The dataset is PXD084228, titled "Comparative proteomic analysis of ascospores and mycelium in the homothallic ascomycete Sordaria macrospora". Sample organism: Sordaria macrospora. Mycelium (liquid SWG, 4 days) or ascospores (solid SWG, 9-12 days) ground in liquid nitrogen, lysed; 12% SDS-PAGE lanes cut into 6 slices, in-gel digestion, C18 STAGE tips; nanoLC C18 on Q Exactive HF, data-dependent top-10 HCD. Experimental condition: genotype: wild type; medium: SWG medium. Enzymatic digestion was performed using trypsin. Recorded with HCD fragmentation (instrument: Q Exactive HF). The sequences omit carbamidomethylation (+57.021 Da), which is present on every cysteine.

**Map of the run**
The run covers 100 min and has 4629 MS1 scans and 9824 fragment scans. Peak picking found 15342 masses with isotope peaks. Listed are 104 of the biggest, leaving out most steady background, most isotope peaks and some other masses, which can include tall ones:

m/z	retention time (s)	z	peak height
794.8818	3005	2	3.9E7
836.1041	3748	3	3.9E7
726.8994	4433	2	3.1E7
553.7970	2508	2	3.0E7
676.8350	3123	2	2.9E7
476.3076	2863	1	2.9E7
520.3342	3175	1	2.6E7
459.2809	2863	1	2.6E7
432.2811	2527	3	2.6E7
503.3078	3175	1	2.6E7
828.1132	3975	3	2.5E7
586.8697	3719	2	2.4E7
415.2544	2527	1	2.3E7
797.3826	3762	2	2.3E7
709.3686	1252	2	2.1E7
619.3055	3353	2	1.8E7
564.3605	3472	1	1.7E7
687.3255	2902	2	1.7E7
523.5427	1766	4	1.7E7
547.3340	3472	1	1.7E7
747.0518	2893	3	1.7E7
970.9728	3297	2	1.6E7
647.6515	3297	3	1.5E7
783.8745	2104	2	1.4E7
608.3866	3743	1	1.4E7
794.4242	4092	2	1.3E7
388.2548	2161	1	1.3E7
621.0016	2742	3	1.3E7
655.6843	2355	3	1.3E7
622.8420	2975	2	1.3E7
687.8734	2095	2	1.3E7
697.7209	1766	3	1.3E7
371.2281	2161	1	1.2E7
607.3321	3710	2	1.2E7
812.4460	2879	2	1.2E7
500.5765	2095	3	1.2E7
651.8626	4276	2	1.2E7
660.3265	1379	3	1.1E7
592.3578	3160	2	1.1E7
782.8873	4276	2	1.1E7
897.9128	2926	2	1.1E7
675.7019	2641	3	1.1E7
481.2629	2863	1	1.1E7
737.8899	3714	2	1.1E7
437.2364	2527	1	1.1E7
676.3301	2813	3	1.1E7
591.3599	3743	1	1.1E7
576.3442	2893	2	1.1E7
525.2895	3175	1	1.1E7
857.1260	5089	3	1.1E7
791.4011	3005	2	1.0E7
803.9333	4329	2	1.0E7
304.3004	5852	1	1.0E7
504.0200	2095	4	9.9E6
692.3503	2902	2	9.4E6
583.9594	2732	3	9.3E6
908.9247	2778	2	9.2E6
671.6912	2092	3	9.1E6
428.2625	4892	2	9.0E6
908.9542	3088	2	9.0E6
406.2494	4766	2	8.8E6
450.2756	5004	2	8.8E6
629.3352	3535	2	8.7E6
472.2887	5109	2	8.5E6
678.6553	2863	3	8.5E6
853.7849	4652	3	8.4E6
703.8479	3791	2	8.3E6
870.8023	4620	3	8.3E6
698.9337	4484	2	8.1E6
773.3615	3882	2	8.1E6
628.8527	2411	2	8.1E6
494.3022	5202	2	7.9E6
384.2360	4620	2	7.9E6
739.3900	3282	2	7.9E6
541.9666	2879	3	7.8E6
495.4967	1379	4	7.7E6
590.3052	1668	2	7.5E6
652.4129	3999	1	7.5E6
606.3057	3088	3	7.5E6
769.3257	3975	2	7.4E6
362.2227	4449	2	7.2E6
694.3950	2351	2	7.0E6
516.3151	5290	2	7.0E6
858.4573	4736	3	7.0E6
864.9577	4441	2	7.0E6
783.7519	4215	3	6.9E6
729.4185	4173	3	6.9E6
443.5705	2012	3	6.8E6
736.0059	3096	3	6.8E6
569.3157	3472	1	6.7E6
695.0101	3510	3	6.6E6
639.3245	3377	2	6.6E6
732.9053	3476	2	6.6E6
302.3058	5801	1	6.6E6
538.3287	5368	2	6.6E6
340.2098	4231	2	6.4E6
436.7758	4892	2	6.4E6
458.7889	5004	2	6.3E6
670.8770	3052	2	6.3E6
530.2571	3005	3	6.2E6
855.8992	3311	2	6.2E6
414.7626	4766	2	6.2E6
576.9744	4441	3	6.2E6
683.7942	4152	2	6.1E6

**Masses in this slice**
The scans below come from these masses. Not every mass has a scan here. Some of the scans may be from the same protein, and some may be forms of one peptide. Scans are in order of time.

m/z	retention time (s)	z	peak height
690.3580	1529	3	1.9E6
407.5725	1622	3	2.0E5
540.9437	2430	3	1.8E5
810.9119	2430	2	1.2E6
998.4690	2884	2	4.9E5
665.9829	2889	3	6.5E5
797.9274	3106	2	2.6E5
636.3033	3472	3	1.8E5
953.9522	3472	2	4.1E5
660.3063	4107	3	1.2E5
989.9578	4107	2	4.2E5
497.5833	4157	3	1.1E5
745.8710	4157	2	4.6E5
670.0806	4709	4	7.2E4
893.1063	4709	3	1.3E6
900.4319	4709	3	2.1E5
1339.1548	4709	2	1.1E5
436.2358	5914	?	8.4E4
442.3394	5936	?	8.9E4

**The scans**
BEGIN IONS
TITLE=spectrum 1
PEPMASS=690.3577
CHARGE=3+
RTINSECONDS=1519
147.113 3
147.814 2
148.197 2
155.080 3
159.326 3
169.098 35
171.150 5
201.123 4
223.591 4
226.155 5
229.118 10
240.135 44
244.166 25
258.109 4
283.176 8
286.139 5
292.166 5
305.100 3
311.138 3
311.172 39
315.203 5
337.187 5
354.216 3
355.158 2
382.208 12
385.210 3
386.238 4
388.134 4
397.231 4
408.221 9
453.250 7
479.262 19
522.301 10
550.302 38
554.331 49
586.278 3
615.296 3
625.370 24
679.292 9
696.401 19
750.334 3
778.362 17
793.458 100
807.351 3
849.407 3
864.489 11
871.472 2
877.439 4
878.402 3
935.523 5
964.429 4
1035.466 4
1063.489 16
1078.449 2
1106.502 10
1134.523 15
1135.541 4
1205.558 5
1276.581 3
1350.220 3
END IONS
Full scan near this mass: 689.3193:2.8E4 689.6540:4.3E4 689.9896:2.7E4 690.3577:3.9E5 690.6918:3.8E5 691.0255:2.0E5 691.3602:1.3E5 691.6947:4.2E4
Best match: YKEEEVVEGAAAPAAPAAAPK, 0.99
Assigned peaks: y1 147.113, int AP 169.098, int EV-CO 201.123, y2-H2O 226.155, int EV 229.118, int AAP 240.135, y2 244.166, int EGA 258.109, int VEG 286.139, b2 292.166, int AAAP 311.172, y3 315.203, int PAAP 337.187, int VVEG 385.210, y4 386.238, int EEE 388.134, y9++ 397.231, int PAAPA 408.221, int PAAPAA 479.262, y6 554.331, y7 625.370, b5 679.292, y8 696.401, b6 778.362, y9 793.458, y10 864.489, b7 877.439, y11 935.523, b9 1063.489, b10 1134.523, b11 1205.558, b12 1276.581

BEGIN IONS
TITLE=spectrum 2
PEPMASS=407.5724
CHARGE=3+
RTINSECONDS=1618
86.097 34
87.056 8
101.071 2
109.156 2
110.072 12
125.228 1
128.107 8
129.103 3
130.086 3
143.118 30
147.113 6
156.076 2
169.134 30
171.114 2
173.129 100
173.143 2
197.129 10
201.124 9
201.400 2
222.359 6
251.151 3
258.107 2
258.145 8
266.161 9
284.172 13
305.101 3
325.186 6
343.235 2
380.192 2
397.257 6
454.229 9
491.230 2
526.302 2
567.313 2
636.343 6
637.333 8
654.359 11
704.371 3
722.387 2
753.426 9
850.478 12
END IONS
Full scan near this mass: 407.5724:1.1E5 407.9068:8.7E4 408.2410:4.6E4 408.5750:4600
Best match: SLGIPVQEIHK, 0.99
Assigned peaks: Imm-L/I 86.097, Imm-Q 101.071, Imm-H 110.072, y1-H2O 129.103, y1-NH3 130.086, int LG-CO 143.118, y1 147.113, int PV-CO 169.134, int LG 171.114, a2 173.129, int PV 197.129, b2 201.124, int IH 251.151, int QE 258.107, b3 258.145, y2-H2O 266.161, y2 284.172, int PVQ 325.186, int EIH 380.192, y3 397.257, int PVQE 454.229, y4 526.302, int PVQEI 567.313, y5-H2O 636.343, y5-NH3 637.333, y5 654.359, int PVQEIH 704.371, y6 753.426, y7 850.478

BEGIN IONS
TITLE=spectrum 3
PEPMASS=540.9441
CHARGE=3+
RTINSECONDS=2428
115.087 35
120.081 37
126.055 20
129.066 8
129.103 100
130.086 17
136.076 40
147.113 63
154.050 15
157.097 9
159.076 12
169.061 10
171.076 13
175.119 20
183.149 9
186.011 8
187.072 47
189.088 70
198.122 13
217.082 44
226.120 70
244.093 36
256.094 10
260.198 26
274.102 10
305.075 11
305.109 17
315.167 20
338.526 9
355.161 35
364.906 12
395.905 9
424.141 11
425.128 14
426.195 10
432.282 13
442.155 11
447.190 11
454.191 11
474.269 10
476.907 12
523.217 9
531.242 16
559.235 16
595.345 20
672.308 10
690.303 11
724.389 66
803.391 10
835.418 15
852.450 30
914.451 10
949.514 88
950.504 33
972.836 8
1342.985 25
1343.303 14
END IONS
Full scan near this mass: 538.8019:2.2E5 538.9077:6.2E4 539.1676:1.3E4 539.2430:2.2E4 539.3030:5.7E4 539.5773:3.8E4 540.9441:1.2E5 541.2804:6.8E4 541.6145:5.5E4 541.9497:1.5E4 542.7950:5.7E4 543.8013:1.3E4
Best match: SEGEGVLPQEYTALK, 0.99
Assigned peaks: y1-H2O 129.103, y1-NH3 130.086, Imm-Y 136.076, y1 147.113, int GV 157.097, int EG-CO 159.076, int EG-H2O 169.061, int EG 187.072, a2 189.088, int PQ-CO 198.122, b2 217.082, int PQ 226.120, int GEG 244.093, b3-H2O 256.094, y2 260.198, b3 274.102, int PQE 355.161, y4 432.282, b5-H2O 442.155, a6 531.242, b6 559.235, y5 595.345, y6 724.389, y7-NH3 835.418, y7 852.450, y8 949.514

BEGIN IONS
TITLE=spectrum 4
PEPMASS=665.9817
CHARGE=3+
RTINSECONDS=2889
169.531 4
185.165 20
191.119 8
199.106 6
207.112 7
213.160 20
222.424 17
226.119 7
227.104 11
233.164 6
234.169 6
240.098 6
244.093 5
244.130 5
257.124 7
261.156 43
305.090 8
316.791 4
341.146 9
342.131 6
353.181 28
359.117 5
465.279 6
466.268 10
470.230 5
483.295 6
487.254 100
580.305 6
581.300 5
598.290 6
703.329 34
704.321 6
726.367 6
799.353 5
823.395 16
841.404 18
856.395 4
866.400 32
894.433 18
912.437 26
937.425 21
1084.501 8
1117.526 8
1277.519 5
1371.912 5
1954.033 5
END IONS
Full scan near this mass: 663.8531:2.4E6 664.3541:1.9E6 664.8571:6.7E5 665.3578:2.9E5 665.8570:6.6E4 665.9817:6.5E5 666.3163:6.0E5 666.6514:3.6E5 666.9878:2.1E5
Best match: QQLIDAGDAFAYSEPENK, 0.99
Assigned peaks: int EP-CO 199.106, int EP 227.104, b2-NH3 240.098, int EN 244.093, y4++ 244.130, b2 257.124, y2 261.156, int PEN 341.146, b3-NH3 353.181, b4-H2O 465.279, b4-NH3 466.268, y4-NH3 470.230, b4 483.295, y4 487.254, b5-H2O 580.305, b5-NH3 581.300, y5-H2O 598.290, y6 703.329, b7 726.367, b8-H2O 823.395, b8 841.404, y7 866.400, b9-H2O 894.433, b9 912.437, y8 937.425, y9 1084.501

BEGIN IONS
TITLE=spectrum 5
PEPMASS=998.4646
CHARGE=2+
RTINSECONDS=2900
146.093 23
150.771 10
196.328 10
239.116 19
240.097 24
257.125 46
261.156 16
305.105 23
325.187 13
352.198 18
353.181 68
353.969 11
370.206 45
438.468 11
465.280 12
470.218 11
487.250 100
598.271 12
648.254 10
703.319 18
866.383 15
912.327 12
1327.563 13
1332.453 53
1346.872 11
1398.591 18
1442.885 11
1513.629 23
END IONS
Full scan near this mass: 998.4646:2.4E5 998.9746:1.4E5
The same neutral mass as scan 4, in a different charge state and at about the same time. Shared peaks include that scan's b2, y2, y4, y6 and y7.
Best match: QQLIDAGDAFAYSEPENK, 0.90
Assigned peaks: b2-H2O 239.116, b2-NH3 240.097, b2 257.125, y2 261.156, b3-H2O 352.198, b3-NH3 353.181, b3 370.206, b4-H2O 465.280, y4-NH3 470.218, y4 487.250, y5-H2O 598.271, y6 703.319, y7 866.383, y12 1327.563, y13 1398.591, y14 1513.629

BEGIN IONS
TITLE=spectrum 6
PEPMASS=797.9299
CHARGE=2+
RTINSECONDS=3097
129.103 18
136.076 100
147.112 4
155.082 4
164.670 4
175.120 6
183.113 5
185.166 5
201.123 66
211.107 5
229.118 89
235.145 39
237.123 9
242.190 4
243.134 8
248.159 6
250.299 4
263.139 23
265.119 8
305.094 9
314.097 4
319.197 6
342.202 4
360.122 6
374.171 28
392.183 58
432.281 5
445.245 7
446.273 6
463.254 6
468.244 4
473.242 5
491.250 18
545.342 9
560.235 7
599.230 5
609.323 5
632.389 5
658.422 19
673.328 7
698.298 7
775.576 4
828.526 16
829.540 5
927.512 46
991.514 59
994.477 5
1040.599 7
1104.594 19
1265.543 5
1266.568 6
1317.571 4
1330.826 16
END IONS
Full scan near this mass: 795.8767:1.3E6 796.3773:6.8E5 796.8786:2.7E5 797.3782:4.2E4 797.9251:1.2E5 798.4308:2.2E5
Best match: EVYVLPM[Oxidation]DTVLATK, 0.90
Assigned peaks: y1-H2O 129.103, Imm-Y 136.076, y1 147.112, a2 201.123, b2-H2O 211.107, b2 229.118, int VY-CO 235.145, y2 248.159, int VY 263.139, y3 319.197, int PM[Oxidation]D 360.122, b3-H2O 374.171, b3 392.183, y4 432.281, a4 463.254, b4-H2O 473.242, b4 491.250, int PM[Oxidation]DTV 560.235, y6 632.389, y9-CH4SO 927.512, y9 991.514, y10-CH4SO 1040.599, y10 1104.594

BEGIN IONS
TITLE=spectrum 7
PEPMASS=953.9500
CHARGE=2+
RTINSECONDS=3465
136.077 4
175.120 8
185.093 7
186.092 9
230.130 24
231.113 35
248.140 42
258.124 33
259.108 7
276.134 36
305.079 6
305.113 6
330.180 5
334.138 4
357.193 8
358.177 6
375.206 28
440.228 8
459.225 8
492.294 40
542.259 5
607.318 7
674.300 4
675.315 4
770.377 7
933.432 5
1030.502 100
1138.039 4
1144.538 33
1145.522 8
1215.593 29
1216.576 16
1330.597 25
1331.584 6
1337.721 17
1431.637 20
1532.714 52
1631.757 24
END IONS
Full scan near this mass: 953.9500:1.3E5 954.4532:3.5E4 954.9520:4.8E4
Best match: QFVTTDANPYYDAFVR, 0.90
Assigned peaks: Imm-Y 136.077, y1 175.120, a2 248.140, b2-H2O 258.124, b2-NH3 259.108, b2 276.134, int DAF 334.138, b3-H2O 357.193, b3-NH3 358.177, b3 375.206, b4-NH3 459.225, y4 492.294, y5 607.318, y6 770.377, y7 933.432, y8 1030.502, y9 1144.538, y10 1215.593, y11 1330.597, y12 1431.637, y13 1532.714, y14 1631.757

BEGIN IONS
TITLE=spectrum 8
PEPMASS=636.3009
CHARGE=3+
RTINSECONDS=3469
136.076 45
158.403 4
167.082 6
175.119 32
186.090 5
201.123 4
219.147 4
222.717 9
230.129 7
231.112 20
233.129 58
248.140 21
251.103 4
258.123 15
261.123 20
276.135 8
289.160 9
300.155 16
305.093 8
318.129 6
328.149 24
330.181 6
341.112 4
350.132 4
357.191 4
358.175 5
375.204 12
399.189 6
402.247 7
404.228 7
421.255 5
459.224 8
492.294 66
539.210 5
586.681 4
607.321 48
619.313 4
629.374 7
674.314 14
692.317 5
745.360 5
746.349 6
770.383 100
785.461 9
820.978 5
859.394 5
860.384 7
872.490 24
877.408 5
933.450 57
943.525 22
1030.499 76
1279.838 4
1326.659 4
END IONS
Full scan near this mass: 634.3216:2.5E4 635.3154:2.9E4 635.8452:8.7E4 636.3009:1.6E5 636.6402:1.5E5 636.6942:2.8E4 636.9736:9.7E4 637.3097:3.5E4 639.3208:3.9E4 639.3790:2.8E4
Same neutral mass as scan 7, at another charge and at about the same time. The peaks in common include that scan's b2, b3, y1, y4, y5, y6, y7 and y8.
Best match: QFVTTDANPYYDAFVR, 0.90
Assigned peaks: Imm-Y 136.076, y1 175.119, int VT 201.123, int PY-CO 233.129, a2 248.140, b2-H2O 258.123, int PY 261.123, b2 276.135, int TTD 318.129, b3-H2O 357.191, b3-NH3 358.175, b3 375.204, y3-NH3 404.228, y3 421.255, b4-NH3 459.224, y4 492.294, y5 607.321, b6-H2O 674.314, b7-H2O 745.360, y6 770.383, b8-H2O 859.394, b8-NH3 860.384, b8 877.408, y7 933.450, y8 1030.499

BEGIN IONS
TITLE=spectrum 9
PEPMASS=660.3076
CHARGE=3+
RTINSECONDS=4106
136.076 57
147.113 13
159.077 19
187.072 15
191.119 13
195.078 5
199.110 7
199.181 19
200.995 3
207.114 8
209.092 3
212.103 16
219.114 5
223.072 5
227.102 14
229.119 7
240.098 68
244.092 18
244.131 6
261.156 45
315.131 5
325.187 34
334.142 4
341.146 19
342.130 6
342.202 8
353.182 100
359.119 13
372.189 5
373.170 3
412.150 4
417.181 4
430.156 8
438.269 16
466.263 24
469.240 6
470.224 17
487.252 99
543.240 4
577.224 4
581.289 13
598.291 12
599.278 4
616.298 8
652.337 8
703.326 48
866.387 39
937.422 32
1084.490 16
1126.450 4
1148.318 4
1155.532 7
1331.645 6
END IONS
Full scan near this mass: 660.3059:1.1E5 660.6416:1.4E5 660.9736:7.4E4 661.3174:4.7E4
Against scan 5, the neutral mass is about 17.01 Da lighter. Recurring here: scan 5's y2, y4, y6 and y7.
Best match: [Gln->pyro-Glu]-QQLIDAGDAFAYSEPENK, 0.99
Assigned peaks: Imm-Y 136.076, y1 147.113, int DA-CO 159.077, int DA 187.072, int AF-CO 191.119, int EP-CO 199.110, int EP-H2O 209.092, a2 212.103, int AF 219.114, b2-NH3 223.072, int EP 227.102, int ID 229.119, b2 240.098, int EN 244.092, y4++ 244.131, y2 261.156, int AGDA 315.131, a3 325.187, int DAF 334.142, int PEN 341.146, int LID 342.202, b3 353.182, int DAGD 359.119, y3-H2O 372.189, y3-NH3 373.170, a4 438.269, b4 466.263, y4-H2O 469.240, y4-NH3 470.224, y4 487.252, b5 581.289, y5-H2O 598.291, y5-NH3 599.278, y5 616.298, b6 652.337, y6 703.326, y7 866.387, y8 937.422, y9 1084.490, y10 1155.532

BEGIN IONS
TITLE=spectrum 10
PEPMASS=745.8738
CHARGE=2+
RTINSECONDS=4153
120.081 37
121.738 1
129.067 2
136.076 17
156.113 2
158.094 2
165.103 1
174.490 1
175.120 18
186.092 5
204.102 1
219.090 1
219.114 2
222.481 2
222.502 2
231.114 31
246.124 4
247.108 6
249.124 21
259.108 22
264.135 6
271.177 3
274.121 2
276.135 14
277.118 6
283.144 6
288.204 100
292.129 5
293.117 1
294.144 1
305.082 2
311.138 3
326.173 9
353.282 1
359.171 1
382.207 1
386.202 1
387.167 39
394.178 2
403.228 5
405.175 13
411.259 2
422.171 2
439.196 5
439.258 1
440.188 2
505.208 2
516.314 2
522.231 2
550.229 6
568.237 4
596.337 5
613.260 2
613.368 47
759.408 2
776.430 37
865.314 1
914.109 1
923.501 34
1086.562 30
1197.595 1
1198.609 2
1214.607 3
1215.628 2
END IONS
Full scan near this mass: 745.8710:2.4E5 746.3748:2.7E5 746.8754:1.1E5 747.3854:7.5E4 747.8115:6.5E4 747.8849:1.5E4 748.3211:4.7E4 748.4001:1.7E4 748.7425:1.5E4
Best match: EFQYFYPLDIR, 0.99
Assigned peaks: Imm-F 120.081, Imm-Y 136.076, y1-NH3 158.094, y1 175.120, a2 249.124, b2-H2O 259.108, int QY-CO 264.135, y2-NH3 271.177, int FQ 276.135, b2 277.118, int YF-CO 283.144, y2 288.204, int QY 292.129, int YF 311.138, int PLD 326.173, y3-NH3 386.202, b3-H2O 387.167, y3 403.228, b3 405.175, int FQY 439.196, int PLDI 439.258, y4 516.314, b4-H2O 550.229, b4 568.237, y5-NH3 596.337, y5 613.368, y6-NH3 759.408, y6 776.430, y7 923.501, y8 1086.562, y9-NH3 1197.595, y9 1214.607

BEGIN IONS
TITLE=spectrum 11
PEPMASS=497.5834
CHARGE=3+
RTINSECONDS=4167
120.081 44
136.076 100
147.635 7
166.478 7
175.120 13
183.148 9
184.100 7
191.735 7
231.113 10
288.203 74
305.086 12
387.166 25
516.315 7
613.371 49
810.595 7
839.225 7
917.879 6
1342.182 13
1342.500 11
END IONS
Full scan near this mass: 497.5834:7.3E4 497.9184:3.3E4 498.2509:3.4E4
The same neutral mass as scan 10, in a different charge state and at about the same time. Recurring here: that scan's y1, y2, y4 and y5.
Best match: EFQYFYPLDIR, 0.90
Assigned peaks: Imm-F 120.081, Imm-Y 136.076, y1 175.120, y2 288.203, b3-H2O 387.166, y4 516.315, y5 613.371

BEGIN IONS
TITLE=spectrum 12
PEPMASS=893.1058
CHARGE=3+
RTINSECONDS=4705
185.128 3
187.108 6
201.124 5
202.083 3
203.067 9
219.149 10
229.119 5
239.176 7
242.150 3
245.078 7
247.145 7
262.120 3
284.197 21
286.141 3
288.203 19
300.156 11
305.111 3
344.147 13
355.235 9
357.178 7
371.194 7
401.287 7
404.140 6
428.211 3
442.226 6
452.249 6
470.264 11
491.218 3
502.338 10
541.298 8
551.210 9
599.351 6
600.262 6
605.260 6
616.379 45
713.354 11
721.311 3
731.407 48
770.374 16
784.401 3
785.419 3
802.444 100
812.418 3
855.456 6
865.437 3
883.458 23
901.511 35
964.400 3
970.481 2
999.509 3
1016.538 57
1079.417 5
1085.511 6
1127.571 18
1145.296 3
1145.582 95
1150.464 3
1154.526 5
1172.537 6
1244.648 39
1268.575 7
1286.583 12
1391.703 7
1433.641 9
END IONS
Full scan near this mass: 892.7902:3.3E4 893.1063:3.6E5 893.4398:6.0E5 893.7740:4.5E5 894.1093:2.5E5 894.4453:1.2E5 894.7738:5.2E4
Best match: VALADAGDGISDSNFVEDVADNTILR, 0.99
Assigned peaks: int AL 185.128, int IS 201.124, int SN 202.083, int SD 203.067, int FV-CO 219.149, int VE 229.119, int ED 245.078, int FV 247.145, int NF 262.120, b3 284.197, int DGI 286.141, y2 288.203, int LAD 300.156, int VED 344.147, b4 355.235, int ALAD 371.194, y3 401.287, int SDSN 404.140, b5-H2O 452.249, b5 470.264, int FVED 491.218, y4 502.338, b6 541.298, y5-NH3 599.351, y5 616.379, b8 713.354, y6 731.407, b9 770.374, y7-NH3 785.419, y7 802.444, a10 855.456, b10-H2O 865.437, b10 883.458, y8 901.511, b11 970.481, y9-NH3 999.509, y9 1016.538, b12 1085.511, y10-H2O 1127.571, y10 1145.582, b13-H2O 1154.526, b13 1172.537, y11 1244.648, b14-H2O 1268.575, b14 1286.583, y12 1391.703, b15 1433.641

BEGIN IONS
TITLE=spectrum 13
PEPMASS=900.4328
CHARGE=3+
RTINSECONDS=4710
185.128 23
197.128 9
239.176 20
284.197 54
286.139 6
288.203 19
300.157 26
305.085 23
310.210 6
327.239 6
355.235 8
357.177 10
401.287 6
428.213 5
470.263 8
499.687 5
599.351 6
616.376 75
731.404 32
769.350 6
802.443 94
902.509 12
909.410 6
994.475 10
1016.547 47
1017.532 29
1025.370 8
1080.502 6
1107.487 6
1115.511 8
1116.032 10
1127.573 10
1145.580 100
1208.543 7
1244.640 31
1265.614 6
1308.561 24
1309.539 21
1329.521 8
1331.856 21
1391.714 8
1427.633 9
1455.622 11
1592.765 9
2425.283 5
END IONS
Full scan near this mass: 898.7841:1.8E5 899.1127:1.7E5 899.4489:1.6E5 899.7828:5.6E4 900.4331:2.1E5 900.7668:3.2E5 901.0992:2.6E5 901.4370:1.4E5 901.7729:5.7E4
Compared with scan 12, the neutral mass is about 21.98 Da heavier. The peaks in common include scan 12's y3, y5, y6, y7, y9, y10, y11 and y12. Moved by the same mass: that scan's b12 to 1107.487, b14 to 1308.561, b15 to 1455.622.
Best match: VALADAGDGISDSNFVEDVADNTILR + a sodium ion in place of a proton (+21.982 Da) (site open), 0.90
Assigned peaks: int AL 185.128, b3 284.197, int DGI 286.139, y2 288.203, int LAD 300.157, a4 327.239, b4 355.235, y3 401.287, b5 470.263, y5-NH3 599.351, y5 616.376, y6 731.404, y7 802.443, y9 1016.547, b12 1107.487, y21++ 1115.511, y10-H2O 1127.573, y10 1145.580, y23++ 1208.543, y11 1244.640, b14 1308.561, y12 1391.714, a15 1427.633, b15 1455.622, y14 1592.765

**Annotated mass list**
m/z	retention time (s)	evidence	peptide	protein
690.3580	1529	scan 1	YKEEEVVEGAAAPAAPAAAPK	leucine--tRNA ligase (A0A8S8ZKG9)
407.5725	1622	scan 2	SLGIPVQEIHK	leucine--tRNA ligase (A0A8S8ZKG9)
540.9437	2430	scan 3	SEGEGVLPQEYTALK	leucine--tRNA ligase (A0A8S8ZKG9)
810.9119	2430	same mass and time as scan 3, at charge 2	SEGEGVLPQEYTALK	leucine--tRNA ligase (A0A8S8ZKG9)
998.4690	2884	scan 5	QQLIDAGDAFAYSEPENK	leucine--tRNA ligase (A0A8S8ZKG9)
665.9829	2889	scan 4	QQLIDAGDAFAYSEPENK	leucine--tRNA ligase (A0A8S8ZKG9)
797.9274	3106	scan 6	EVYVLPM[Oxidation]DTVLATK	leucine--tRNA ligase (A0A8S8ZKG9)
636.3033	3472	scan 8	QFVTTDANPYYDAFVR	leucine--tRNA ligase (A0A8S8ZKG9)
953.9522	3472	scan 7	QFVTTDANPYYDAFVR	leucine--tRNA ligase (A0A8S8ZKG9)
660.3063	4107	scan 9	[Gln->pyro-Glu]-QQLIDAGDAFAYSEPENK	leucine--tRNA ligase (A0A8S8ZKG9)
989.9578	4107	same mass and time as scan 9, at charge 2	[Gln->pyro-Glu]-QQLIDAGDAFAYSEPENK	leucine--tRNA ligase (A0A8S8ZKG9)
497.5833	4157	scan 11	EFQYFYPLDIR	leucine--tRNA ligase (A0A8S8ZKG9)
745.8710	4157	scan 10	EFQYFYPLDIR	leucine--tRNA ligase (A0A8S8ZKG9)
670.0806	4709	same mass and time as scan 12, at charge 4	VALADAGDGISDSNFVEDVADNTILR	leucine--tRNA ligase (A0A8S8ZKG9)
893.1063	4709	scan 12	VALADAGDGISDSNFVEDVADNTILR	leucine--tRNA ligase (A0A8S8ZKG9)
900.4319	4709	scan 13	VALADAGDGISDSNFVEDVADNTILR with a sodium ion in place of a proton (+21.982 Da); the site is not settled	leucine--tRNA ligase (A0A8S8ZKG9)
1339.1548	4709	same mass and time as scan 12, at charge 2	VALADAGDGISDSNFVEDVADNTILR	leucine--tRNA ligase (A0A8S8ZKG9)
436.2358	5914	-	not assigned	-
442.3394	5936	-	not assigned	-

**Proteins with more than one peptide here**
- Scans 1, 2, 3, 4, 5, 6, 7, 8, 9, 10, 11, 12 and 13: 8 peptides of leucine--tRNA ligase (SMACR_08166, A0A8S8ZKG9). These scans cover residues 149-169, 200-210, 241-256, 291-305, 413-426, 533-550, 706-716 and 784-809 of its 1125 residues.